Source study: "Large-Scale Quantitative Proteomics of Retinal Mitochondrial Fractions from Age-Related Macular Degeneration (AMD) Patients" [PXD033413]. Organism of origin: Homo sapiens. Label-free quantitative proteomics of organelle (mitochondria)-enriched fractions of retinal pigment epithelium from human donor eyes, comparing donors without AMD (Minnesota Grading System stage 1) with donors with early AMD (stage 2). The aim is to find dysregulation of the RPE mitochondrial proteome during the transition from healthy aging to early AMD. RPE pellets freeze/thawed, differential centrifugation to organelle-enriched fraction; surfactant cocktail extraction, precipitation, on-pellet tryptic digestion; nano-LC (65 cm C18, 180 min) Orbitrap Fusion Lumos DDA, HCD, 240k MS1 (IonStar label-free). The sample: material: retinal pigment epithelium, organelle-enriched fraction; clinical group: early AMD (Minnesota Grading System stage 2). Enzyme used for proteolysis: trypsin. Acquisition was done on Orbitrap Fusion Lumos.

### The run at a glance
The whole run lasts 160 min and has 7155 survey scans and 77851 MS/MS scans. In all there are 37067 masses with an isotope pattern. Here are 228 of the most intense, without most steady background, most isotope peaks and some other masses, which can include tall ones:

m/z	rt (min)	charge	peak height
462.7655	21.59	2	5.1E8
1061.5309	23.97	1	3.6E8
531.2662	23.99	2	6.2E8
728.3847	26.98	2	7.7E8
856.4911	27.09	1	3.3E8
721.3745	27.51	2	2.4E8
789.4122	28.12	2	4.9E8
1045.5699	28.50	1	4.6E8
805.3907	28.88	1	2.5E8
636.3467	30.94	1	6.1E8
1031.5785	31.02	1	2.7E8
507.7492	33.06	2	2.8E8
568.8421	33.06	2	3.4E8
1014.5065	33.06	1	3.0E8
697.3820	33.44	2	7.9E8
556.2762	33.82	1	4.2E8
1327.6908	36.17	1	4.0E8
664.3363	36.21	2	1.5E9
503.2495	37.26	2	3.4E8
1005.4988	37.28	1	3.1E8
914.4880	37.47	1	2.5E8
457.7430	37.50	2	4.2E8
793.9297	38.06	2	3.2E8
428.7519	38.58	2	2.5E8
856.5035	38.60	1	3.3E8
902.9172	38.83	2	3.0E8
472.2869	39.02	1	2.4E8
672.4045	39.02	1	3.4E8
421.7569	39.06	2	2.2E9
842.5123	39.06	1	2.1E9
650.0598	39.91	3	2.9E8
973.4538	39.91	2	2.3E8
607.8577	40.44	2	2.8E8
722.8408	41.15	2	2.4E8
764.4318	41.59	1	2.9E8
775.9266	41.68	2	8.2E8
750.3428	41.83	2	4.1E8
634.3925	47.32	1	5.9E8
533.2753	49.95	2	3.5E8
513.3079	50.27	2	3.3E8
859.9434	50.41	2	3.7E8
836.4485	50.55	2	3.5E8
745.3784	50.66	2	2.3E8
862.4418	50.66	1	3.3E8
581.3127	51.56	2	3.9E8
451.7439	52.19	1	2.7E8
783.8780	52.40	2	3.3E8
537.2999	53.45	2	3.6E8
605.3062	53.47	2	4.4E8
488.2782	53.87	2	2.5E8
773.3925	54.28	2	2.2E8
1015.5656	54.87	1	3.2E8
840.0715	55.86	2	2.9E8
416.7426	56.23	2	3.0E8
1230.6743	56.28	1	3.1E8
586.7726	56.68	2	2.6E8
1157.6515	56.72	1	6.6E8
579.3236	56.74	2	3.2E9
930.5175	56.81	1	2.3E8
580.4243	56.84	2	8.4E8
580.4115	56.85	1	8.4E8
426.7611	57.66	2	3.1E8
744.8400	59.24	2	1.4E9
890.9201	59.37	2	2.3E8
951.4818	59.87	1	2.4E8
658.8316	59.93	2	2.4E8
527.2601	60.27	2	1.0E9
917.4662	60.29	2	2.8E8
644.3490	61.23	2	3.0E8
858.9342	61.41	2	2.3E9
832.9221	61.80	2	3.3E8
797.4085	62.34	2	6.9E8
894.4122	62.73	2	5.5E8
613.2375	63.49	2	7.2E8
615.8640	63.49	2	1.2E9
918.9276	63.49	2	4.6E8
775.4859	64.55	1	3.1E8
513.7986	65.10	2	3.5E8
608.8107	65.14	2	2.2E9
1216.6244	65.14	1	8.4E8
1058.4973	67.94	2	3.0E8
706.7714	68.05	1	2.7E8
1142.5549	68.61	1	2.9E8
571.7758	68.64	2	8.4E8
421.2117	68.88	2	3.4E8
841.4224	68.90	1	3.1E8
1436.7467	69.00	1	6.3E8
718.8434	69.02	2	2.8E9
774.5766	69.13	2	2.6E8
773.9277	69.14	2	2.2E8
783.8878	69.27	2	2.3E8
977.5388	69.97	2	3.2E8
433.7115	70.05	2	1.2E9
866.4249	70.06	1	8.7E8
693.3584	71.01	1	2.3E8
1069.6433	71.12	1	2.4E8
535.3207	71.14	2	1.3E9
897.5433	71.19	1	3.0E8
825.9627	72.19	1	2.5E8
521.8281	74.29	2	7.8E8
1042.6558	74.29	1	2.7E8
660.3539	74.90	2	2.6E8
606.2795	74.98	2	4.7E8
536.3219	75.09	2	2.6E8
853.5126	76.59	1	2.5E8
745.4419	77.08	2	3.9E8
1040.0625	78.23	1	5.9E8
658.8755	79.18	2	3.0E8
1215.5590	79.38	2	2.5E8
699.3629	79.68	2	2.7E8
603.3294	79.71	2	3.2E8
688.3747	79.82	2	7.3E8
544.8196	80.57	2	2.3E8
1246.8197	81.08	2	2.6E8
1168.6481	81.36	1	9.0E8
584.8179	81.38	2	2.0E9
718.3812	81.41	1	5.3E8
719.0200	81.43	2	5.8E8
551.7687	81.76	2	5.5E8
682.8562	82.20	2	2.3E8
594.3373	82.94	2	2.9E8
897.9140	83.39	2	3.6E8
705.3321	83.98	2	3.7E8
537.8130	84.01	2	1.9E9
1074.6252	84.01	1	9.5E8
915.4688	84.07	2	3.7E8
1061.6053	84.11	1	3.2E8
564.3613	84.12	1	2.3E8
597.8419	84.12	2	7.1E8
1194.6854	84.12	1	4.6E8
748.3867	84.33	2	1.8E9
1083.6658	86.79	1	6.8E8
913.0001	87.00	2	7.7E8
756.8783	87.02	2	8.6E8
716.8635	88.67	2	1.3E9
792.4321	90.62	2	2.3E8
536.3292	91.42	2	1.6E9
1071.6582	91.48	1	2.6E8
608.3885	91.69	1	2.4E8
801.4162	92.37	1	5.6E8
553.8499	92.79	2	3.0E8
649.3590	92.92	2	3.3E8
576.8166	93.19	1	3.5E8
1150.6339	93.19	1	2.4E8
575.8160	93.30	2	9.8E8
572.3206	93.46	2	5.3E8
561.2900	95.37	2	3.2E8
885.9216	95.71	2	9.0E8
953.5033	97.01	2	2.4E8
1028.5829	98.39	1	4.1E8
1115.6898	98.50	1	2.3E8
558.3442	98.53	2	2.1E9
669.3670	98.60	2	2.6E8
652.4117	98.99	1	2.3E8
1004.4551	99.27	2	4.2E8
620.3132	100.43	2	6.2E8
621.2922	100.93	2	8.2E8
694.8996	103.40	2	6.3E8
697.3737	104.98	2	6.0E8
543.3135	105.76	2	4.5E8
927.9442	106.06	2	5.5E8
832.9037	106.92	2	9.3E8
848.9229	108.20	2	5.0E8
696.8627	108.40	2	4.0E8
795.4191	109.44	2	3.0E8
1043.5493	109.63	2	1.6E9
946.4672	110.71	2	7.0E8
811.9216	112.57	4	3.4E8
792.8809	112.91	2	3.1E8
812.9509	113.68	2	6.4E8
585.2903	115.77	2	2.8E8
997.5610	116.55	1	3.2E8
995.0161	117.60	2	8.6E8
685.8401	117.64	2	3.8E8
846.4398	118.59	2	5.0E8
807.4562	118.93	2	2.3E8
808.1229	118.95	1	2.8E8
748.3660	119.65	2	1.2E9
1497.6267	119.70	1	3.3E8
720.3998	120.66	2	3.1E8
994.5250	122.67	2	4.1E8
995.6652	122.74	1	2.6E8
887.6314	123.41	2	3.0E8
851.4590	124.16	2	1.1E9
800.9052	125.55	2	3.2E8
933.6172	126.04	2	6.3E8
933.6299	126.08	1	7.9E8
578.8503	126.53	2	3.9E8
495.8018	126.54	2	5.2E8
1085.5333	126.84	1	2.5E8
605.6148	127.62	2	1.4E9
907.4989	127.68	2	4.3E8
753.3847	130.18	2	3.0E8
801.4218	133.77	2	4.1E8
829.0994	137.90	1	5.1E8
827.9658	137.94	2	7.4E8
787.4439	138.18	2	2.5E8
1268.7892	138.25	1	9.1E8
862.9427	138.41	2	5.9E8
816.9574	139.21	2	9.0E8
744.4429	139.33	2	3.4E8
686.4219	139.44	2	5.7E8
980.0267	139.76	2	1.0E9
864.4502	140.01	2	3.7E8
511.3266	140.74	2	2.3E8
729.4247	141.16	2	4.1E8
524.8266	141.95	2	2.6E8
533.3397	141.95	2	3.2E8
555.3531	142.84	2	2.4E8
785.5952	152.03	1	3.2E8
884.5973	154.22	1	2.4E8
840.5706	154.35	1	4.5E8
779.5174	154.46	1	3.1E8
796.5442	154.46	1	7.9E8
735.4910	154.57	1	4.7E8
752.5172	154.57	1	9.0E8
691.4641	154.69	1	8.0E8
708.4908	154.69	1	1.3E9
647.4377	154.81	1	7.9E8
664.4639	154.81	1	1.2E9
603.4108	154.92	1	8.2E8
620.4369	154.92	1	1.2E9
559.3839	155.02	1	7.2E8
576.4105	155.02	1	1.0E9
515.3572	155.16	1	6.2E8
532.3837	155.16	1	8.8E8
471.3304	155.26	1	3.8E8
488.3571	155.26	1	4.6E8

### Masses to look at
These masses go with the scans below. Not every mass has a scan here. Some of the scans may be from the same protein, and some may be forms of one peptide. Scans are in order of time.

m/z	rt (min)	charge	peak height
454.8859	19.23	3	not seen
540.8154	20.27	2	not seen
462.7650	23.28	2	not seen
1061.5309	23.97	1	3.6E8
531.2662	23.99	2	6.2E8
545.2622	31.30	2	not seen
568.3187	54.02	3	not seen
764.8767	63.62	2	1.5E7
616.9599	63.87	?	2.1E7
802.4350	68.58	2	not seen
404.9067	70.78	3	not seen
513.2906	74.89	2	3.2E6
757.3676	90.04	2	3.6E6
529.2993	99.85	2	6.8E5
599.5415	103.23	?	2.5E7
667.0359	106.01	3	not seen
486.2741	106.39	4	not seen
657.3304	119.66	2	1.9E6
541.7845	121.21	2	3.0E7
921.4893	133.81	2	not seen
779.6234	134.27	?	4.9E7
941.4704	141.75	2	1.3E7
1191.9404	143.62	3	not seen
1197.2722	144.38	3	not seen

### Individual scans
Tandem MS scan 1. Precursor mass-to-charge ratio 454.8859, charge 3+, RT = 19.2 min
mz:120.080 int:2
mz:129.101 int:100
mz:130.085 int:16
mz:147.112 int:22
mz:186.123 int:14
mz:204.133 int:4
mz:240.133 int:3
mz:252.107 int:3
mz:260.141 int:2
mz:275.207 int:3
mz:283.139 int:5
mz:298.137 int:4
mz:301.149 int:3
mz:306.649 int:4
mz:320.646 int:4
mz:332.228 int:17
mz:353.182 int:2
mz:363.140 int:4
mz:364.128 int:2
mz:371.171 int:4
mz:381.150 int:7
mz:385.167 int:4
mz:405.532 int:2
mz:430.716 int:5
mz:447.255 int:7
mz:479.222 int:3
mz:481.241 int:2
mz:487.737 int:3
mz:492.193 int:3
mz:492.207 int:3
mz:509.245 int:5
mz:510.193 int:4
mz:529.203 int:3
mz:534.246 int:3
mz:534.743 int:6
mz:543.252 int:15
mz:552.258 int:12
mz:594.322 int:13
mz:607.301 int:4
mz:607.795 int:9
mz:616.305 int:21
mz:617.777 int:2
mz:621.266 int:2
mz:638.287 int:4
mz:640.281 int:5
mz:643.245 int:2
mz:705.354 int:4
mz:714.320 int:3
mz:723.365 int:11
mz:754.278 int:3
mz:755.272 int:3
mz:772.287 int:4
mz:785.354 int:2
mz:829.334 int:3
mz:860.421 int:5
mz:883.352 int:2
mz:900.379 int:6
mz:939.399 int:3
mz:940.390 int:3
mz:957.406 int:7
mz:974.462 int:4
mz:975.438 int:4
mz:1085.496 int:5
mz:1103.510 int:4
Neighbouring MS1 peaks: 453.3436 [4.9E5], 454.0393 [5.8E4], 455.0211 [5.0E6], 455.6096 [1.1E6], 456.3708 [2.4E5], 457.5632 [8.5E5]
Labelled peaks: 147.112 y1 +K, 275.207 y2 +K, 332.228 y3 +G, 447.255 y4 +D, 594.322 y5 +F, 723.365 y6 +E, 860.421 y7 +H, 430.716 y7²⁺, 974.462 y8 +N, 487.737 y8²⁺, 1103.510 y9 +E, 552.258 y9²⁺, 616.305 y10²⁺ +K, 260.141 b2 +MK, 640.281 b5 +ENH, 320.646 b5²⁺, 385.167 b6²⁺ +E, 129.101 y1-H2O, 130.085 y1-NH3, 705.354 y6-H2O, 353.182 y6-H2O²⁺, 479.222 y8-NH3²⁺, 1085.496 y9-H2O, 543.252 y9-H2O²⁺, 607.301 y10-H2O²⁺, 607.795 y10-NH3²⁺, 371.171 b3-H2O, 186.123 int GK, 252.107 int NH, 301.149 int DGK, 363.140 int ENH-H2O, 381.150 int ENH, 509.245 int KENH, 510.193 int ENHE, 529.203 int HEFD, 120.080 immonium F
Ranked matches:
#1 MKENHEFDGKK (99%)

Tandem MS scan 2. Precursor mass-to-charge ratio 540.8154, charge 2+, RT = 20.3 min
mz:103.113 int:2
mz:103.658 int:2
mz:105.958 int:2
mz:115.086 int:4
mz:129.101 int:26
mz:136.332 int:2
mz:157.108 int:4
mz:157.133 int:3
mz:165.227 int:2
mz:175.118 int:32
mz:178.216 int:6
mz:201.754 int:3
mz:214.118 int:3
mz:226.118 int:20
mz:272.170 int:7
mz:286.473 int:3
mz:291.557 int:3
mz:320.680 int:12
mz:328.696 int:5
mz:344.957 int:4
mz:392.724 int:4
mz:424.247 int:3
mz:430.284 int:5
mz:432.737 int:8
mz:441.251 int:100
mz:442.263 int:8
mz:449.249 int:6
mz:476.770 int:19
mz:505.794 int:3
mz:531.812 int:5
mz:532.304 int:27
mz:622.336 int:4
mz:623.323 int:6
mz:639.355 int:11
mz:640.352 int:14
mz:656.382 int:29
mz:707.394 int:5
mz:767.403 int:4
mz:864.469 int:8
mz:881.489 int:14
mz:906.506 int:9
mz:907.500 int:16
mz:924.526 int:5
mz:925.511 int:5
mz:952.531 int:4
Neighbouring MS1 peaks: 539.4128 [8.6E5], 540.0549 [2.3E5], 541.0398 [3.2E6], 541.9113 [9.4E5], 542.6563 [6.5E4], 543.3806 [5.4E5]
Labelled peaks: 175.118 y1 +R, 430.284 y3 +VR, 656.382 y5 +PE, 328.696 y5²⁺, 392.724 y6²⁺ +Q, 881.489 y7 +P, 441.251 y7²⁺, 952.531 y8 +A, 476.770 y8²⁺, 906.506 b8, 157.108 y1-H2O, 639.355 y5-NH3, 767.403 y6-NH3, 864.469 y7-NH3, 432.737 y7-NH3²⁺, 531.812 parent-H2O²⁺, 532.304 parent-NH3²⁺, 226.118 int PQ
Ranked matches:
#1 KAPQPEVRR (99%)

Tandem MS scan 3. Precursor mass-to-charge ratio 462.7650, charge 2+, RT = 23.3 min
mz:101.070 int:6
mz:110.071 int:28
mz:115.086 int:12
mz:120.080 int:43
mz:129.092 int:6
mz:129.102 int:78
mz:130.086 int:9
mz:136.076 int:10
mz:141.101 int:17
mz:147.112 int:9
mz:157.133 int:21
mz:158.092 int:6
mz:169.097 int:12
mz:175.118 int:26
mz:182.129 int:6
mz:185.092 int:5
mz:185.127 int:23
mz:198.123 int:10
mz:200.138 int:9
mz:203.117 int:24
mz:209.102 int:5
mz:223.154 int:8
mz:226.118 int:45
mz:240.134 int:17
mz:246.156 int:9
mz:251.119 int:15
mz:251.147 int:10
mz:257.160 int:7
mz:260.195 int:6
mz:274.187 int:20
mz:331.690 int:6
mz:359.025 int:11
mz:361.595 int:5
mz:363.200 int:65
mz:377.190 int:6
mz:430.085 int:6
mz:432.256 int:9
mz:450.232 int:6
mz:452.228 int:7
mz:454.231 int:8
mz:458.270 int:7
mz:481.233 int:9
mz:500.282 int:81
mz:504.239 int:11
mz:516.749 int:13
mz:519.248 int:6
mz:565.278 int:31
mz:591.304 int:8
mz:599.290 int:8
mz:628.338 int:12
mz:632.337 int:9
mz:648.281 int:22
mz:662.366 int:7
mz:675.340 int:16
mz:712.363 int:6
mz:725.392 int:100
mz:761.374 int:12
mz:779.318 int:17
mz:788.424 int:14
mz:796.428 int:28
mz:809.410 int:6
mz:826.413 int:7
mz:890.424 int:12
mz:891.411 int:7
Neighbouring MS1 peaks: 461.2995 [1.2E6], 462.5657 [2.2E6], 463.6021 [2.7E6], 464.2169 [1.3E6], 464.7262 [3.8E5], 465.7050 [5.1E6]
Compared with scan 2, this peptide measures about 156.10 Da lighter. The peaks in common include that scan's y1. Moved by the same mass, divided by the ion's charge: scan 2's y3 to 274.187 (y2 here), y5 to 500.282 (y4 here), y7 to 725.392 (y6 here), y7²⁺ to 363.200 (y6²⁺ here), y8 to 796.428 (y7 here).
Labelled peaks: 175.118 y1 +R, 274.187 y2 +V, 500.282 y4 +PE, 628.338 y5 +Q, 725.392 y6 +P, 363.200 y6²⁺, 796.428 y7 +A, 200.138 b2 +KA, 158.092 y1-NH3, 257.160 y2-NH3, 182.129 b2-H2O, 454.231 int QPEV, 101.070 immonium Q
Ranked matches:
#1 KAPQPEVR (99%)

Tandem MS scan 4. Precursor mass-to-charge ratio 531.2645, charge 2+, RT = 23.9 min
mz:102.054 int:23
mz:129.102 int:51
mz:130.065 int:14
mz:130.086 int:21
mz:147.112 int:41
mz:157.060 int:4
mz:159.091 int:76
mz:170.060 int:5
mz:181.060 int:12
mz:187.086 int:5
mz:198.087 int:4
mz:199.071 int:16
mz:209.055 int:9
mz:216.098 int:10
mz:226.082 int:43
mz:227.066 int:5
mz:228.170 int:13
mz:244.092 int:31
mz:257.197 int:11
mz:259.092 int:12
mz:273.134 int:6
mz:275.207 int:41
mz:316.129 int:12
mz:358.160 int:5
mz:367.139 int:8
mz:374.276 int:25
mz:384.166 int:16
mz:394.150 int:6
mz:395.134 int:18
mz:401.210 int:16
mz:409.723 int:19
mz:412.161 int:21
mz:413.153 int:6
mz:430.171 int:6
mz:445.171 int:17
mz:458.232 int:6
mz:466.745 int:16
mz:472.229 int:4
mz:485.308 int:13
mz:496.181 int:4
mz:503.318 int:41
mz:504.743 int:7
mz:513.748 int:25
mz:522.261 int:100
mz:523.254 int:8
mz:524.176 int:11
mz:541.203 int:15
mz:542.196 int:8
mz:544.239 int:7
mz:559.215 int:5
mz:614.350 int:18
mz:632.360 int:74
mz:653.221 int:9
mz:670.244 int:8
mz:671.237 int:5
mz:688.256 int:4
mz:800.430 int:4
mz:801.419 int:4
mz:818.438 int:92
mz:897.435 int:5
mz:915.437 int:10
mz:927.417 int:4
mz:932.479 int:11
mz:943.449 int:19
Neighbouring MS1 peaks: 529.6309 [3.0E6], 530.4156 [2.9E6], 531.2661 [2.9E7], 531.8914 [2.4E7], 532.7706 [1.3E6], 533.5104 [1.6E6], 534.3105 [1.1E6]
Labelled peaks: 147.112 y1 +K, 275.207 y2 +K, 374.276 y3 +V, 503.318 y4 +E, 632.360 y5 +E, 818.438 y6 +W, 409.723 y6²⁺, 932.479 y7 +N, 466.745 y7²⁺, 244.092 b2 +EN, 430.171 b3 +W, 559.215 b4 +E, 688.256 b5 +E, 129.102 y1-H2O, 130.086 y1-NH3, 257.197 y2-H2O, 485.308 y4-H2O, 614.350 y5-H2O, 800.430 y6-H2O, 801.419 y6-NH3, 401.210 y6-NH3²⁺, 458.232 y7-NH3²⁺, 226.082 b2-H2O, 227.066 b2-NH3, 412.161 b3-H2O, 541.203 b4-H2O, 670.244 b5-H2O, 102.054 a1, 216.098 a2, 522.261 parent-H2O²⁺, 228.170 int VK, 259.092 int EE, 316.129 int WE, 358.160 int EEV, 445.171 int WEE, 544.239 int WEEV, 159.091 immonium W
Ranked matches:
#1 ENWEEVKK (99%)

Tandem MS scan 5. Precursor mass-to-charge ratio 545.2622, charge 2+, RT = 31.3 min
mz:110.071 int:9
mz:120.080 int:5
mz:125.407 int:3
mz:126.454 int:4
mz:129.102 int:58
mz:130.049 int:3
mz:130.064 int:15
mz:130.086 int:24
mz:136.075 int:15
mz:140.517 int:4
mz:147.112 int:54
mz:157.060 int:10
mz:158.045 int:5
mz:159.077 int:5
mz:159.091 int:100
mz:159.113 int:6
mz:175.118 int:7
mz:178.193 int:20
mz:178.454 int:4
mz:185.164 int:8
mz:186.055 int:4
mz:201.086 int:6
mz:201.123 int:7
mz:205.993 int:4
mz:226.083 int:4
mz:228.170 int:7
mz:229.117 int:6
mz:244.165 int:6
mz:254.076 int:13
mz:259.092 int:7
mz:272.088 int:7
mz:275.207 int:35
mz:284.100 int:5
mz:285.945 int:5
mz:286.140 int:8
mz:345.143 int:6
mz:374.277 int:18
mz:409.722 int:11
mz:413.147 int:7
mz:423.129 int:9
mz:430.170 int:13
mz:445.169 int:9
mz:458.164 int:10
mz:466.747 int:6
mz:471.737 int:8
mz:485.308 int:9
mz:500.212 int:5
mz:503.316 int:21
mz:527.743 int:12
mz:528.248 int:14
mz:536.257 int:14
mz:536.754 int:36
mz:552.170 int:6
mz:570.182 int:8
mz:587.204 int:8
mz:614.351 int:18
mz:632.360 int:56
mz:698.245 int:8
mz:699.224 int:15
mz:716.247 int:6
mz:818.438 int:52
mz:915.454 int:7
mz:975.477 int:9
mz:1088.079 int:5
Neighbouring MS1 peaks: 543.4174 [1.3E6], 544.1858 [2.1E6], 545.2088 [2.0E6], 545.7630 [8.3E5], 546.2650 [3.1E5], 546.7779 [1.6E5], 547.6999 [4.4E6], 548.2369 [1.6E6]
Relative to scan 4, the neutral mass is about 28.00 Da heavier. Recurring here: scan 4's y1, y2, y3, y4, y5, y6, y6²⁺ and y7²⁺. Moved by the same mass: scan 4's b2 to 272.088, b3 to 458.164, b4 to 587.204, b5 to 716.247.
Labelled peaks: 147.112 y1 +K, 275.207 y2 +K, 374.277 y3 +V, 503.316 y4 +E, 632.360 y5 +E, 818.438 y6 +W, 409.722 y6²⁺, 466.747 y7²⁺ +N, 158.045 b1 +[+27.9949]-E, 272.088 b2 +N, 458.164 b3 +W, 587.204 b4 +E, 716.247 b5 +E, 129.102 y1-H2O, 130.086 y1-NH3, 485.308 y4-H2O, 614.351 y5-H2O, 915.454 y7-NH3, 254.076 b2-H2O, 570.182 b4-NH3, 698.245 b5-H2O, 699.224 b5-NH3, 130.049 a1, 430.170 a3, 536.257 parent-H2O²⁺, 536.754 parent-NH3²⁺, 201.123 int EV-CO, 228.170 int VK, 229.117 int EV, 259.092 int EE, 445.169 int WEE, 159.091 immonium W
Ranked matches:
#1 [+27.9949]-ENWEEVKK (90%)

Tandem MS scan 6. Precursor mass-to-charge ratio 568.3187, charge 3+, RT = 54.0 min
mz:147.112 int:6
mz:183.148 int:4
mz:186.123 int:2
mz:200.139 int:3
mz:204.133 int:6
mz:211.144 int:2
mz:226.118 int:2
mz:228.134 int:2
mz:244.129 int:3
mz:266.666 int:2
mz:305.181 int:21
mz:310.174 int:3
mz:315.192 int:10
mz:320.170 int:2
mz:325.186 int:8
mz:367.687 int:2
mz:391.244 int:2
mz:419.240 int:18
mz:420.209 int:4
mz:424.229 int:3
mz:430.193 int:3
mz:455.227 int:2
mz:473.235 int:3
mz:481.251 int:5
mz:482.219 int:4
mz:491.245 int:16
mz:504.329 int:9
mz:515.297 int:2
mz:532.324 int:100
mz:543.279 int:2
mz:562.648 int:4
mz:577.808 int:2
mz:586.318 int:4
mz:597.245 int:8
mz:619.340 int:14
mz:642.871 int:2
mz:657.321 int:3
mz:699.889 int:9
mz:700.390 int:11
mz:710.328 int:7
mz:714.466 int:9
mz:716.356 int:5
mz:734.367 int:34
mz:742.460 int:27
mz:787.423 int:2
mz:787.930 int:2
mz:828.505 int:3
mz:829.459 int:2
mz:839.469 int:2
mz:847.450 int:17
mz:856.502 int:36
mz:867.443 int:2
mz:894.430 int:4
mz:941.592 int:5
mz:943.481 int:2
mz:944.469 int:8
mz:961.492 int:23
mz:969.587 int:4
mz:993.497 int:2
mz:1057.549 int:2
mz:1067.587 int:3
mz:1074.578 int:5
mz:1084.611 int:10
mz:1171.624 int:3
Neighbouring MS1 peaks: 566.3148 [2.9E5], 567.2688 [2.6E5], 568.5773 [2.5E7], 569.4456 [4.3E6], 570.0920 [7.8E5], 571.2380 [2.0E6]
Labelled peaks: 147.112 y1 +K, 204.133 y2 +G, 305.181 y3 +T, 420.209 y4 +D, 491.245 y5 +A, 619.340 y6 +K, 310.174 y6²⁺, 734.367 y7 +D, 367.687 y7²⁺, 847.450 y8 +I, 424.229 y8²⁺, 961.492 y9 +N, 481.251 y9²⁺, 1074.578 y10 +L, 1171.624 y11 +P, 586.318 y11²⁺, 320.170 b2 +RY, 419.240 b3 +V, 532.324 b4 +L, 266.666 b4²⁺, 315.192 b5²⁺ +P, 742.460 b6 +L, 856.502 b7 +N, 969.587 b8 +I, 1084.611 b9 +D, 699.889 b12²⁺ +KAD, 186.123 y2-H2O, 473.235 y5-H2O, 716.356 y7-H2O, 943.481 y9-H2O, 944.469 y9-NH3, 1057.549 y10-NH3, 577.808 y11-NH3²⁺, 515.297 b4-NH3, 839.469 b7-NH3, 1067.587 b9-NH3, 391.244 a3, 504.329 a4, 714.466 a6, 828.505 a7, 941.592 a8, 562.648 parent-NH3³⁺, 183.148 int LP-CO, 200.139 int KA, 211.144 int LP, 228.134 int LN, 244.129 int DK, 325.186 int PLN, 430.193 int DKAD, 700.390 b12²⁺ isotope
Ranked matches:
#1 RYVLPLNIDKADTGK (99%)

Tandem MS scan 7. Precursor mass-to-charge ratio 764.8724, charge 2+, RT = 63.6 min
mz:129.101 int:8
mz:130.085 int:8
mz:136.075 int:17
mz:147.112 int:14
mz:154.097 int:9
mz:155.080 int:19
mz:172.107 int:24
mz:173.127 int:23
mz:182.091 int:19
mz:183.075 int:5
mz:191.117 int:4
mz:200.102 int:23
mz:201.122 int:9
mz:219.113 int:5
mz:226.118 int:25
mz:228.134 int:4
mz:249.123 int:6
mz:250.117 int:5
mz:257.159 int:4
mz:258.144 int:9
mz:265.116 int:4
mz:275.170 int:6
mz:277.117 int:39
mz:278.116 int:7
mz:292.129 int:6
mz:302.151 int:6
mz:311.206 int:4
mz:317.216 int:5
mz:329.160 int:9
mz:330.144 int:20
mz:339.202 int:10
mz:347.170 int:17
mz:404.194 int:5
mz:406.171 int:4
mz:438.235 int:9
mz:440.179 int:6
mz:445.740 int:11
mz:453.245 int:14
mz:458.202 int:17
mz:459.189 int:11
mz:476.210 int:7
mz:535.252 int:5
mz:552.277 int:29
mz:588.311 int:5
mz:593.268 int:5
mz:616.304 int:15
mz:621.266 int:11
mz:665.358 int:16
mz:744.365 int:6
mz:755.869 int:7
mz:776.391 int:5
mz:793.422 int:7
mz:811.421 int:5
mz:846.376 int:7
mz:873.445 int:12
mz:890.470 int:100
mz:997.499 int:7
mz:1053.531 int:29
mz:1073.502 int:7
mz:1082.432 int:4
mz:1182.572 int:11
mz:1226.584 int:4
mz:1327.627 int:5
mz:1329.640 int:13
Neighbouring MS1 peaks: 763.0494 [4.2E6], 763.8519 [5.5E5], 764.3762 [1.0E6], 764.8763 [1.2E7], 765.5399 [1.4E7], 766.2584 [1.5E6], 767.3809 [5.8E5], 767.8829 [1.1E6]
Labelled peaks: no ion series assigned
Ranked matches: no peptide assigned

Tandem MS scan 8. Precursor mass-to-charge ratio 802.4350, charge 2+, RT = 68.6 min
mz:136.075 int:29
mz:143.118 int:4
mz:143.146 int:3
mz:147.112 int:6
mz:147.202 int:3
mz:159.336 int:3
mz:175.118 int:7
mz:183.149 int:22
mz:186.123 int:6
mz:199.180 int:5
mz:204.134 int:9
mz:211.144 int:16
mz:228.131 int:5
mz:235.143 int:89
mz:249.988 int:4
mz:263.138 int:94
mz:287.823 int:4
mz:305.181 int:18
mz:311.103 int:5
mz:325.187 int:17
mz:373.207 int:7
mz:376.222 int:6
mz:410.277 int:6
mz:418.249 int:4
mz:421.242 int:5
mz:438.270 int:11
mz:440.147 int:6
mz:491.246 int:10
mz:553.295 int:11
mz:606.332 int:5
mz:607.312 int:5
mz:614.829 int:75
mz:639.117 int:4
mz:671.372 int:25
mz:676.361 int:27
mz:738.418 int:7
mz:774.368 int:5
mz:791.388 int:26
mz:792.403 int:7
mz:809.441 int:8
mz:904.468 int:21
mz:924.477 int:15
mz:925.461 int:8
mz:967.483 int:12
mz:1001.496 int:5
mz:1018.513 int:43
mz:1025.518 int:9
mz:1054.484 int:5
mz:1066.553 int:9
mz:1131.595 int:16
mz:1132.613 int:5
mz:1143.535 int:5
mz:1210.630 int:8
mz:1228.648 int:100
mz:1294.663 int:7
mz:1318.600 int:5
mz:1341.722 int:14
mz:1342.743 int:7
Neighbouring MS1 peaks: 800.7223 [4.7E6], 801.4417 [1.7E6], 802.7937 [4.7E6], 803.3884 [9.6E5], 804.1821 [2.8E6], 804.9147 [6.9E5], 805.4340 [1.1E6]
Compared with scan 6, the neutral mass is about 99.08 Da lighter. Shared peaks include scan 6's y1, y2, y3 and y5.
Labelled peaks: 147.112 y1 +K, 204.134 y2 +G, 305.181 y3 +T, 491.246 y5 +AD, 676.361 y6 +K[+57.0215], 791.388 y7 +D, 904.468 y8 +I, 1018.513 y9 +N, 1131.595 y10 +L, 1228.648 y11 +P, 614.829 y11²⁺, 1341.722 y12 +L, 671.372 y12²⁺, 263.138 b2 +YV, 376.222 b3 +L, 186.123 y2-H2O, 1210.630 y11-H2O, 235.143 a2, 183.149 int LP-CO, 211.144 int LP, 325.187 int PLN, 438.270 int LPLN, 553.295 int PLNID, 136.075 immonium Y
Ranked matches:
#1 YVLPLNIDK[+57.0215]ADTGK (75%)

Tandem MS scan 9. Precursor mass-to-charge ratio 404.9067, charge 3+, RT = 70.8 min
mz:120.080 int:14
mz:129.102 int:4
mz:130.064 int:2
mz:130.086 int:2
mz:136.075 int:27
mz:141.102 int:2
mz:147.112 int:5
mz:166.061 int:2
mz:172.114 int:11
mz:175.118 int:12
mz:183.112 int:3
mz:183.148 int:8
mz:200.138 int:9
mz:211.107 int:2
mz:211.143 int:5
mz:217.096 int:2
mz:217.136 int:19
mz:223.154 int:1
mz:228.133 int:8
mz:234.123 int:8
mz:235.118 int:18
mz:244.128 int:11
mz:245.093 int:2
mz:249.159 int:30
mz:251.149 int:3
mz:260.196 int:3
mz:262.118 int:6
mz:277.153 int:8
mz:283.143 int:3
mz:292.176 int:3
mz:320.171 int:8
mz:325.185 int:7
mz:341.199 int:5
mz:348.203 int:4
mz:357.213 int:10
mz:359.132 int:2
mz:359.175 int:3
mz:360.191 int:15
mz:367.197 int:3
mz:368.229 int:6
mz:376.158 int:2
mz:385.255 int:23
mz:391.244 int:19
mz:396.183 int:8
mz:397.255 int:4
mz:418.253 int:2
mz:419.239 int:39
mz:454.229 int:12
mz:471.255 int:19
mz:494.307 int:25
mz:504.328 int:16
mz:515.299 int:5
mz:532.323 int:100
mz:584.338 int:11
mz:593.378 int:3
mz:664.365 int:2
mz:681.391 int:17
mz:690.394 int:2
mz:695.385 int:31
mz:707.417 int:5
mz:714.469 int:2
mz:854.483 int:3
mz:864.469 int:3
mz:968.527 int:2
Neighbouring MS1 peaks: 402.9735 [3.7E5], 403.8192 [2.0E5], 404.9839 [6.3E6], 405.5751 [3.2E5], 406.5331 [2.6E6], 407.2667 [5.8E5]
Relative to scan 6, this peptide measures about 490.24 Da lighter. The peaks in common include scan 6's b2, b3, b4 and y1. Moved by the same mass: scan 6's y7 to 244.128 (y2 here), y8 to 357.213 (y3 here), y9 to 471.255 (y4 here), y10 to 584.338 (y5 here), y11 to 681.391 (y6 here).
Labelled peaks: 147.112 y1 +K, 244.128 y2 +D[-18.0106], 357.213 y3 +I, 471.255 y4 +N, 584.338 y5 +L, 681.391 y6 +P, 341.199 y6²⁺, 320.171 b2 +RY, 419.239 b3 +V, 532.323 b4 +L, 129.102 y1-H2O, 130.086 y1-NH3, 454.229 y4-NH3, 664.365 y6-NH3, 515.299 b4-NH3, 292.176 a2, 391.244 a3, 504.328 a4, 183.112 int ID[-18.0106]-CO, 183.148 int LP-CO, 200.138 int LN-CO, 211.107 int ID[-18.0106], 211.143 int LP, 228.133 int LN, 325.185 int PLN, 136.075 immonium Y
Ranked matches:
#1 RYVLPLNID[-18.0106]K (90%)

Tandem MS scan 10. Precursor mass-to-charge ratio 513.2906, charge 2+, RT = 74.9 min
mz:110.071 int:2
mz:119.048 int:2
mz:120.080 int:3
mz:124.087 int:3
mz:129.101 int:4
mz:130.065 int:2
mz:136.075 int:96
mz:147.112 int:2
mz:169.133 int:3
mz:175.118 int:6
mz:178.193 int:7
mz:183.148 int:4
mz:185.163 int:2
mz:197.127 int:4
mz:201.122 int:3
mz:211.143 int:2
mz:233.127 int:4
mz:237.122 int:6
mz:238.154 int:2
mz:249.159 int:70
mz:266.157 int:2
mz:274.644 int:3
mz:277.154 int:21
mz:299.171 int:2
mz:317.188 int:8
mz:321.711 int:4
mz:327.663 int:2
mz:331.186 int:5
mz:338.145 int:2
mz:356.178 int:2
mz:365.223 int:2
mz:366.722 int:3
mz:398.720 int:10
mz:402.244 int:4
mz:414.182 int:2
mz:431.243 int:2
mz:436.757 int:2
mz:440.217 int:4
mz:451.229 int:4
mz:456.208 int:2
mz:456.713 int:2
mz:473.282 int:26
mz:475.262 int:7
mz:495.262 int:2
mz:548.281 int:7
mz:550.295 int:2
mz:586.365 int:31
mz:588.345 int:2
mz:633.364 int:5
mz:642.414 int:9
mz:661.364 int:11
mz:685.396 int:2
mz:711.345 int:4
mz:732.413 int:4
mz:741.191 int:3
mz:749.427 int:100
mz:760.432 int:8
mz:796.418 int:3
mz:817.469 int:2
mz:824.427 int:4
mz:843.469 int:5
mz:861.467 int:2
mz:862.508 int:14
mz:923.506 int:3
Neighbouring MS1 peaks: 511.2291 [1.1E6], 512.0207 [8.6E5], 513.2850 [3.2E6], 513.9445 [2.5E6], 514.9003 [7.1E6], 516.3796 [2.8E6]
Labelled peaks: 175.118 y1 +R, 402.244 y3 +NL, 473.282 y4 +A, 586.365 y5 +L, 749.427 y6 +Y, 862.508 y7 +L, 277.154 b2 +YL, 440.217 b3 +Y, 249.159 a2, 299.171 int LAN, 136.075 immonium Y
Ranked matches:
#1 YLYLANLR (99%)

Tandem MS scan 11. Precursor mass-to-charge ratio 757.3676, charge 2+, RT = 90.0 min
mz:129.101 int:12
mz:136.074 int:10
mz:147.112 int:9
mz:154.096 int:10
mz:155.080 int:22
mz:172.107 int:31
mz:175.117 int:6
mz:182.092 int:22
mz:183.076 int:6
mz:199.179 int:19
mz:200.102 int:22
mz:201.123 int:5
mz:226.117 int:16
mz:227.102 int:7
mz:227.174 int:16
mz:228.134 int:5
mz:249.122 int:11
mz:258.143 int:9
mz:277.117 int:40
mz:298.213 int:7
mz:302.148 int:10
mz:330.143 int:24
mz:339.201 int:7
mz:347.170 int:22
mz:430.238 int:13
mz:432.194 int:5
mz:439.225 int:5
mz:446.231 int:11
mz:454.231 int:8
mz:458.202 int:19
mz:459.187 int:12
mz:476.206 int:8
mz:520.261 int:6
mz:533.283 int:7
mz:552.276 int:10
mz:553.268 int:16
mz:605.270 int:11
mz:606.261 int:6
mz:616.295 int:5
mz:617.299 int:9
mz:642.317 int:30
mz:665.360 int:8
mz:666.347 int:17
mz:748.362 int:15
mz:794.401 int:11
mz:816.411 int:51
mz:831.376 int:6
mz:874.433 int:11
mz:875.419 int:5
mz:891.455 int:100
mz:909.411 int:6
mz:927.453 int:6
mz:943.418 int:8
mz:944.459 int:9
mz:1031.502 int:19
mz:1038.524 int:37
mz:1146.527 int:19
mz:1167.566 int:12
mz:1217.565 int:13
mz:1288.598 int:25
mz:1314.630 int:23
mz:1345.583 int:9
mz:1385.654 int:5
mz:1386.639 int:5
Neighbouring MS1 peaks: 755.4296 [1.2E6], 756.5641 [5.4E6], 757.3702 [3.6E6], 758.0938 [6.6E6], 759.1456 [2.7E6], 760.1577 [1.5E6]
Labelled peaks: 147.112 y1 +K, 553.268 y4 +NYQ[+0.9840], 666.347 y5 +I, 794.401 y6 +Q, 891.455 y7 +P, 446.231 y7²⁺, 1038.524 y8 +F, 1167.566 y9 +E, 1314.630 y10 +F, 1385.654 y11 +A, 200.102 b2 +QA, 347.170 b3 +F, 476.206 b4 +E, 129.101 y1-H2O, 258.143 y2-H2O, 874.433 y7-NH3, 182.092 b2-H2O, 183.076 b2-NH3, 330.143 b3-NH3, 458.202 b4-H2O, 459.187 b4-NH3, 605.270 b5-H2O, 606.261 b5-NH3, 944.459 b8-NH3, 172.107 a2, 748.362 parent-H2O²⁺, 226.117 int PQ, 228.134 int IN, 249.122 int FE-CO, 277.117 int FE, 339.201 int PQI, 136.074 immonium Y
Ranked matches:
#1 QAFEFPQINYQ[+0.9840]K (75%)
#2 QAFEFPQIN[+0.9840]YQK (15%)
#3 QAFEFPQ[+0.9840]INYQK (5%)

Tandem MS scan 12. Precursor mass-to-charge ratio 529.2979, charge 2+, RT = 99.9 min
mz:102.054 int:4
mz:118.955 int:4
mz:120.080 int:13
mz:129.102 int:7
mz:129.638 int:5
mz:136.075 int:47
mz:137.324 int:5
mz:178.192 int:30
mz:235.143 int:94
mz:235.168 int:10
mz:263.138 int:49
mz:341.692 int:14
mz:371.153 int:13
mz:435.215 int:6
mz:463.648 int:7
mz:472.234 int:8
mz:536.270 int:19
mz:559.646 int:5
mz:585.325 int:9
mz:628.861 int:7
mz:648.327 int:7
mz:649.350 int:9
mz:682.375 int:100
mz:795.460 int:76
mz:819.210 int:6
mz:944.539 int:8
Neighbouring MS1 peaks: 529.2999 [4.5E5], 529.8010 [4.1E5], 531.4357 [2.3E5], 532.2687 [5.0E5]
Labelled peaks: 472.234 y4, 585.325 y5 +L, 682.375 y6 +P, 341.692 y6²⁺, 795.460 y7 +L, 263.138 b2 +YV, 129.102 y1-H2O, 235.143 a2, 536.270 int PLN[-17.0265]ID, 136.075 immonium Y
Ranked matches:
#1 YVLPLN[-17.0265]IDK (70%)

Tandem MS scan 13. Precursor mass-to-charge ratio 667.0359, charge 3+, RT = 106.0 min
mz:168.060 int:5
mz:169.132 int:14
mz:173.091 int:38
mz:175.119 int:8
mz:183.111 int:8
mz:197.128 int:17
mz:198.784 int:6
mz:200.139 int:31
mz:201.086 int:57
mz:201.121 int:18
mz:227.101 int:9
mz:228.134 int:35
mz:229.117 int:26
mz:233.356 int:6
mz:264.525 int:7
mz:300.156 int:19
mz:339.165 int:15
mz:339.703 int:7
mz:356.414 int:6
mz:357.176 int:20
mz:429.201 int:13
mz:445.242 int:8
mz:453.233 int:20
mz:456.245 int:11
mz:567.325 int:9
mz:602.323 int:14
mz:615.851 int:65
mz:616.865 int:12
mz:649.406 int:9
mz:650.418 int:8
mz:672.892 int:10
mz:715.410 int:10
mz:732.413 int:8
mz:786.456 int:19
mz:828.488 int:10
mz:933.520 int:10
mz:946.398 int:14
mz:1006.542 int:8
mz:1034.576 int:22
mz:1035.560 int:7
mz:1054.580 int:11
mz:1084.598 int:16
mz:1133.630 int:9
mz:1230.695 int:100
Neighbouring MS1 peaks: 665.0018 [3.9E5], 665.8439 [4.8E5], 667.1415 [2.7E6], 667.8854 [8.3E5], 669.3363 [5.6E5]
Labelled peaks: 649.406 y5, 786.456 y6 +H, 933.520 y7 +F, 1034.576 y8 +T, 1133.630 y9 +V, 567.325 y9²⁺, 1230.695 y10 +P, 615.851 y10²⁺, 201.086 b2 +AE, 300.156 b3 +V, 429.201 b4 +E, 173.091 a2, 169.132 int PV-CO, 183.111 int VT-H2O, 197.128 int PV, 200.139 int IN-CO, 201.121 int VT, 228.134 int IN, 229.117 int EV, 339.165 int EIN-H2O, 357.176 int EIN, 445.242 int PVTF, 456.245 int VEIN
Ranked matches:
#1 AEVEINIPVTFHGLFK[+57.0215]K (50%)
#2 AEVEINIPVTFH[+57.0215]GLFKK (15%)

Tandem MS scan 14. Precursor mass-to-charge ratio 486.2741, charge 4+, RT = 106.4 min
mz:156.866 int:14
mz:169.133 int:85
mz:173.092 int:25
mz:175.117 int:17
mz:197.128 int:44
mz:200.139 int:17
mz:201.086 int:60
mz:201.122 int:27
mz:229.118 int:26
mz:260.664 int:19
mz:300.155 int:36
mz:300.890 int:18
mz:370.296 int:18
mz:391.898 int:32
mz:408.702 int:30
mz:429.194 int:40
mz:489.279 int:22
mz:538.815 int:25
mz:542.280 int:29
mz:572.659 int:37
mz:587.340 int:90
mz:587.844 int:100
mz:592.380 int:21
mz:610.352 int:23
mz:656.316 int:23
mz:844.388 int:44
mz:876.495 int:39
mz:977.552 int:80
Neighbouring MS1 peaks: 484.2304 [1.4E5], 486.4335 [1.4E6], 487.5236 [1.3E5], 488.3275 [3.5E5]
Labelled peaks: 592.380 y5, 876.495 y7 +FH, 977.552 y8 +T, 489.279 y8²⁺, 538.815 y9²⁺ +V, 587.340 y10²⁺ +P, 391.898 y10³⁺, 201.086 b2 +AE, 300.155 b3 +V, 429.194 b4 +E, 542.280 b5 +I, 656.316 b6 +N, 173.092 a2, 169.133 int PV-CO, 197.128 int PV, 201.122 int VT, 229.118 int EV, 587.844 y10²⁺ isotope
Ranked matches:
#1 AEVEINIPVTFHGLFKK (99%)

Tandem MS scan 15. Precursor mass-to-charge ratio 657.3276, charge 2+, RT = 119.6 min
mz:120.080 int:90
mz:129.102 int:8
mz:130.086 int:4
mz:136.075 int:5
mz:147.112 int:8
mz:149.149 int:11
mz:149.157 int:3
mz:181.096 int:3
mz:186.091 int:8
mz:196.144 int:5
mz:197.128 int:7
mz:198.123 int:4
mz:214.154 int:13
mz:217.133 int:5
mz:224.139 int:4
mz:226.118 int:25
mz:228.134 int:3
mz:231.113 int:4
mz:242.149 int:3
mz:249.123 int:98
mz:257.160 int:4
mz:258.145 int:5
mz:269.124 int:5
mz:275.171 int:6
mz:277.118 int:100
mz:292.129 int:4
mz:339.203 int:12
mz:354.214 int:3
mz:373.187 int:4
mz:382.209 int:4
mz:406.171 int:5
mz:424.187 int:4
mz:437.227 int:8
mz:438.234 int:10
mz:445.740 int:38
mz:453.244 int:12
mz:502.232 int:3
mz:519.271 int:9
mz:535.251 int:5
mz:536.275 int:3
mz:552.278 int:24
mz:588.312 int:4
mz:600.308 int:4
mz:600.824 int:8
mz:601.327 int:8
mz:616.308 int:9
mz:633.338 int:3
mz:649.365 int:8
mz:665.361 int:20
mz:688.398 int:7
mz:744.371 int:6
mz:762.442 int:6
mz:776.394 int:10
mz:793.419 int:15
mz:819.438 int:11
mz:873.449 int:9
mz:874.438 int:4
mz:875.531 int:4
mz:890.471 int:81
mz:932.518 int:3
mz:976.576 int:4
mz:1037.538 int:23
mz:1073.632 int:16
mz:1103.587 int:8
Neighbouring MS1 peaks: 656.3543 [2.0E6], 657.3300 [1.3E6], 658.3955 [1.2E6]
Labelled peaks: 147.112 y1 +K, 275.171 y2 +Q, 438.234 y3 +Y, 552.278 y4 +N, 665.361 y5 +I, 793.419 y6 +Q, 890.471 y7 +P, 445.740 y7²⁺, 1037.538 y8 +F, 519.271 y8²⁺, 277.118 b2 +FE, 424.187 b3 +F, 129.102 y1-H2O, 130.086 y1-NH3, 257.160 y2-H2O, 258.145 y2-NH3, 535.251 y4-NH3, 776.394 y6-NH3, 873.449 y7-NH3, 437.227 y7-NH3²⁺, 406.171 b3-H2O, 744.371 b6-H2O, 249.123 a2, 198.123 int PQ-CO, 214.154 int QI-CO, 226.118 int PQ, 228.134 int IN, 242.149 int QI, 292.129 int YQ, 339.203 int PQI, 373.187 int FPQ, 453.244 int PQIN, 502.232 int EFPQ, 616.308 int PQINY, 120.080 immonium F, 136.075 immonium Y
Ranked matches:
#1 FEFPQINYQK (99%)

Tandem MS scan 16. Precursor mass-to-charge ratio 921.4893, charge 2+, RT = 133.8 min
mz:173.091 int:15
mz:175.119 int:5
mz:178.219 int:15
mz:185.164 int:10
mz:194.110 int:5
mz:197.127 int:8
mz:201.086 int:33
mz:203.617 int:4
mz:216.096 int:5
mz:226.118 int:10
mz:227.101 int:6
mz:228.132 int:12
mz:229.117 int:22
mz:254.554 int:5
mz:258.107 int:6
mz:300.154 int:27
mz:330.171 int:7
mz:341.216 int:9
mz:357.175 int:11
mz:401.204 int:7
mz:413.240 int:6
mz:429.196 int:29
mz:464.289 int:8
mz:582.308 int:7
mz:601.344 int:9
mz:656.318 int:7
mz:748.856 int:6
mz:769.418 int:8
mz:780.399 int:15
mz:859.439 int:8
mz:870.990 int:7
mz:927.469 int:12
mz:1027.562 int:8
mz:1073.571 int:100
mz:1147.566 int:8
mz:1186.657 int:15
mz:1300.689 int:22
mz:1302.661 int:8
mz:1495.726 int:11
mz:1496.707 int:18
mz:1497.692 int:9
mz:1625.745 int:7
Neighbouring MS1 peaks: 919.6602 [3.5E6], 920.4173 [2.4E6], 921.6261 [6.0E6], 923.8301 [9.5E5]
Compared with scan 14, this peptide measures about 100.10 Da lighter. The peaks in common include scan 14's b2, b3, b4 and b6.
Labelled peaks: 464.289 y4, 601.344 y5 +H, 1073.571 y9, 1186.657 y10 +I, 1300.689 y11 +N, 201.086 b2 +AE, 300.154 b3 +V, 429.196 b4 +E, 656.318 b6 +IN, 769.418 b7 +I, 859.439 y7-H2O, 173.091 a2, 401.204 a4, 197.127 int PV, 228.132 int IN, 229.117 int EV, 341.216 int INI, 357.175 int EIN
Ranked matches:
#1 AEVEINIPVT[+27.9949]FHGLFK (85%)

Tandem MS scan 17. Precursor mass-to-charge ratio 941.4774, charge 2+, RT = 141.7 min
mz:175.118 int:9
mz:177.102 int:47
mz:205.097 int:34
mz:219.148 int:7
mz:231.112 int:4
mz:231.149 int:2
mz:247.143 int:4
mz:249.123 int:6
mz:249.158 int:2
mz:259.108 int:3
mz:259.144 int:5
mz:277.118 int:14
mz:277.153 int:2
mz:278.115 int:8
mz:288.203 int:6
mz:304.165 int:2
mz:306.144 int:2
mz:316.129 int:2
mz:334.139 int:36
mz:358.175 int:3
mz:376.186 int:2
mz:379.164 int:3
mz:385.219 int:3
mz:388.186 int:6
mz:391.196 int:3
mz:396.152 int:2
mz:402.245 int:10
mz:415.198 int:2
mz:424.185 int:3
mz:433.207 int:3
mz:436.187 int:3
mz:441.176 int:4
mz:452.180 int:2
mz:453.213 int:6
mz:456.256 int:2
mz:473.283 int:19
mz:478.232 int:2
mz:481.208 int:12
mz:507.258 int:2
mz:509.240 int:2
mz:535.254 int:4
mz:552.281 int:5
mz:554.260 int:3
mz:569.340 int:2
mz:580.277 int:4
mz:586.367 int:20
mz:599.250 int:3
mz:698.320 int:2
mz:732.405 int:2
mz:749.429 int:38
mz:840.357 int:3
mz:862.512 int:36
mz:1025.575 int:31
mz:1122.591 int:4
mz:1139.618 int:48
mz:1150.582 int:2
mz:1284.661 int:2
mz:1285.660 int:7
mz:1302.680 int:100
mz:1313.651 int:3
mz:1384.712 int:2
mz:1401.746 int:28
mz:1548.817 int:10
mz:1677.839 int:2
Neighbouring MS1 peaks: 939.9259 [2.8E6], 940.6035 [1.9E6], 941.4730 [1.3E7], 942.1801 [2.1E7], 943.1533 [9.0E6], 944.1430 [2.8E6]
Against scan 10, the neutral mass is about 856.37 Da heavier. Recurring here: scan 10's y1, y3, y4, y5, y6 and y7.
Labelled peaks: 175.118 y1 +R, 288.203 y2 +L, 402.245 y3 +N, 473.283 y4 +A, 586.367 y5 +L, 749.429 y6 +Y, 862.512 y7 +L, 1025.575 y8 +Y, 1139.618 y9 +N, 1302.680 y10 +Y, 1401.746 y11 +V, 1548.817 y12 +F, 205.097 b2 +GF, 334.139 b3 +E, 481.208 b4 +F, 580.277 b5 +V, 385.219 y3-NH3, 456.256 y4-NH3, 569.340 y5-NH3, 732.405 y6-NH3, 1122.591 y9-NH3, 1285.660 y10-NH3, 1384.712 y11-NH3, 316.129 b3-H2O, 840.357 b7-NH3, 177.102 a2, 306.144 a3, 453.213 a4, 552.281 a5, 219.148 int FV-CO, 247.143 int FV, 249.123 int FE-CO, 249.158 int YL-CO, 259.108 int FE-H2O, 277.118 int FE, 277.153 int YL, 278.115 int YN, 358.175 int EFV-H2O, 376.186 int EFV, 391.196 int NYL, 424.185 int FEF, 441.176 int YNY, 554.260 int YNYL
Ranked matches:
#1 GFEFVYNYLYLANLR (99%)

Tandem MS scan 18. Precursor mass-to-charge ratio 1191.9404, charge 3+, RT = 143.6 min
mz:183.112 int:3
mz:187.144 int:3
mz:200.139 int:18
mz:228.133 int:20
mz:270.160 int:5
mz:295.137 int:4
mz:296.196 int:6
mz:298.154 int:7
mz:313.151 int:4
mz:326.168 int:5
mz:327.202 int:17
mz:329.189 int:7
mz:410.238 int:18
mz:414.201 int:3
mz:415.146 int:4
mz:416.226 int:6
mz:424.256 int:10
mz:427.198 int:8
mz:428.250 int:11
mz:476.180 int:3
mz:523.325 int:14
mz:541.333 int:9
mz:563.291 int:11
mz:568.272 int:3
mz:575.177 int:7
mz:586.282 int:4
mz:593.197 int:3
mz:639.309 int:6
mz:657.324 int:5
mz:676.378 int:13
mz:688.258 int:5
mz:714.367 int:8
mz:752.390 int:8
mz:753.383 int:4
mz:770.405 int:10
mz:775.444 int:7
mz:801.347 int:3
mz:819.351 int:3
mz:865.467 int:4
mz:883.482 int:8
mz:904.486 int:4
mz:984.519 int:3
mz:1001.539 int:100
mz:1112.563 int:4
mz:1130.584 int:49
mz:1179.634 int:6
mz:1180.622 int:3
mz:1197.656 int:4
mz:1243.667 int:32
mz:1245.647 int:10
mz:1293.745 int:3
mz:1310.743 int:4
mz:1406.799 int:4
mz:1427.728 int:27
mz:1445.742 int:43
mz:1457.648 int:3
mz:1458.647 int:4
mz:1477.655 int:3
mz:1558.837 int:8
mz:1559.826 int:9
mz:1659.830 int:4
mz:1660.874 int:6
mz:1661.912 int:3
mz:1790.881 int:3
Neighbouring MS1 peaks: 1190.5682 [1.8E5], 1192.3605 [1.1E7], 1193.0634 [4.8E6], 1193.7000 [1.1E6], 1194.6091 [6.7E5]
Labelled peaks: 329.189 y3 +GPR, 416.226 y4 +S, 563.291 y5 +F, 676.378 y6 +L, 775.444 y7 +V, 904.486 y8 +E, 1001.539 y9 +P, 1130.584 y10 +E, 1243.667 y11 +L, 1445.742 y12 +W[+15.9949], 1558.837 y13 +I, 228.133 b2 +NL, 327.202 b3 +V, 428.250 b4 +T, 541.333 b5 +L, 1197.656 b12, 1310.743 b13 +I, 984.519 y9-NH3, 1112.563 y10-H2O, 1427.728 y12-H2O, 714.367 y12-H2O²⁺, 410.238 b4-H2O, 523.325 b5-H2O, 1179.634 b12-H2O, 1180.622 b12-NH3, 1406.799 b14-NH3, 200.139 a2, 295.137 int PNT-H2O, 313.151 int PNT, 326.168 int PEV, 414.201 int PNTT, 476.180 int LC[+57.0215]SD, 586.282 int PNTTAT
Ranked matches:
#1 NLVTLPNTTATAILC[+57.0215]SDETIW[+15.9949]LEPEVLFSGPR (90%)

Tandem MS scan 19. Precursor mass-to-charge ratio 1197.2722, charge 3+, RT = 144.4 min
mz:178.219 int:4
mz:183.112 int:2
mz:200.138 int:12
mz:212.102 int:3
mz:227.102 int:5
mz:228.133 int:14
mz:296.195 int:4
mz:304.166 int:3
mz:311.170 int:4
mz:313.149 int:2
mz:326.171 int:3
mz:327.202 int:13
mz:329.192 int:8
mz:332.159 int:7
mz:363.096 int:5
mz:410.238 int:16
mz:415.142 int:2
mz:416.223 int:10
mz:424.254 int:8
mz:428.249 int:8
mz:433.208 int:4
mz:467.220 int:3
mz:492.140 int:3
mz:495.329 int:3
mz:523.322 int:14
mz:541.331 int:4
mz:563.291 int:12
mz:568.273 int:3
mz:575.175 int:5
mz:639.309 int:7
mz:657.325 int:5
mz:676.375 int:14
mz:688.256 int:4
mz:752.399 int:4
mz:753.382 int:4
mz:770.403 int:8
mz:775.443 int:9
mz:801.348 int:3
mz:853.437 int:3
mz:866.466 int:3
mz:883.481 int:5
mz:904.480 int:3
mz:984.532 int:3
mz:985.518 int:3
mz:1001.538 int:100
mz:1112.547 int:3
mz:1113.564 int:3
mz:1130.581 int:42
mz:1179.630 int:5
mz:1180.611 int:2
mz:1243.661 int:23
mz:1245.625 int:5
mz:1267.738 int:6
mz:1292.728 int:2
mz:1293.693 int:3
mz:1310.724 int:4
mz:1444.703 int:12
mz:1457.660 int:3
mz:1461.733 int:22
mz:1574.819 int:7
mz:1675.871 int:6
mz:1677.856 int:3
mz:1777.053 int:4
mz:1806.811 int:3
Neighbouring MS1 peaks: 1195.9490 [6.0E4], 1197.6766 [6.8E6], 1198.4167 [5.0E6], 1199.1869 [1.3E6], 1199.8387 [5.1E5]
Against scan 18, this peptide measures about 16.00 Da heavier. The peaks in common include scan 18's y4, y5, y6, y7, y8, y9, y10 and y11. Moved by the same mass: scan 18's y12 to 1461.733, y13 to 1574.819.
Labelled peaks: 329.192 y3 +GPR, 416.223 y4 +S, 563.291 y5 +F, 676.375 y6 +L, 775.443 y7 +V, 904.480 y8 +E, 1001.538 y9 +P, 1130.581 y10 +E, 1243.661 y11 +L, 1461.733 y12 +W[+31.9898], 1574.819 y13 +I, 1675.871 y14 +T, 228.133 b2 +NL, 327.202 b3 +V, 428.249 b4 +T, 541.331 b5 +L, 1310.724 b13, 1444.703 y12-NH3, 410.238 b4-H2O, 523.322 b5-H2O, 1179.630 b12-H2O, 1180.611 b12-NH3, 1293.693 b13-NH3, 200.138 a2, 212.102 int PN, 227.102 int EP, 304.166 int IW[+31.9898]-CO, 313.149 int PNT, 326.171 int PEV, 332.159 int IW[+31.9898], 363.096 int C[+57.0215]SD, 433.208 int TIW[+31.9898], 492.140 int C[+57.0215]SDE
Ranked matches:
#1 NLVTLPNTTATAILC[+57.0215]SDETIW[+31.9898]LEPEVLFSGPR (90%)

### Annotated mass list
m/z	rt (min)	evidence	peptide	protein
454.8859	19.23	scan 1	MKENHEFDGKK	SLC27A2
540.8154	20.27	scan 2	KAPQPEVRR	RPE65
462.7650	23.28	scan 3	KAPQPEVR	RPE65
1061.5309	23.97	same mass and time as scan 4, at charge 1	ENWEEVKK	RPE65
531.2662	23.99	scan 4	ENWEEVKK	RPE65
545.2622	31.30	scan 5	[+27.9949]-ENWEEVKK	RPE65
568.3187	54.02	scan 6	RYVLPLNIDKADTGK	RPE65
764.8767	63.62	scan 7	unassigned	-
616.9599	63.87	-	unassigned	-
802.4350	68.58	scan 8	YVLPLNIDK[+57.0215]ADTGK (uncertain)	RPE65, if the peptide is right
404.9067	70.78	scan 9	RYVLPLNID[-18.0106]K	RPE65
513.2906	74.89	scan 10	YLYLANLR	RPE65
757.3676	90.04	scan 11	QAFEFPQINYQ[+0.9840]K (site uncertain)	RPE65
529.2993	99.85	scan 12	YVLPLN[-17.0265]IDK (uncertain)	RPE65, if the peptide is right
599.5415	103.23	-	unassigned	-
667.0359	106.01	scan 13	AEVEINIPVTFHGLFK[+57.0215]K (uncertain)	RPE65, if the peptide is right
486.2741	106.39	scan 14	AEVEINIPVTFHGLFKK	RPE65
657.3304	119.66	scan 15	FEFPQINYQK	RPE65
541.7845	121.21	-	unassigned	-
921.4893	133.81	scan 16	AEVEINIPVT[+27.9949]FHGLFK	RPE65
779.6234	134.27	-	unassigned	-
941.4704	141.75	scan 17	GFEFVYNYLYLANLR	RPE65
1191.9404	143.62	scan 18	NLVTLPNTTATAILC[+57.0215]SDETIW[+15.9949]LEPEVLFSGPR	RPE65
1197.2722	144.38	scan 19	NLVTLPNTTATAILC[+57.0215]SDETIW[+31.9898]LEPEVLFSGPR	RPE65

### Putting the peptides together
- Scans 2, 3, 4, 5, 6, 9, 10, 11, 14, 15, 16, 17, 18 and 19: 12 peptides of Retinoid isomerohydrolase (RPE65, Q16518). These scans cover residues 333-355, 359-425 and 516-532 of its 533 residues. Scans 8, 12 and 13 may belong here too.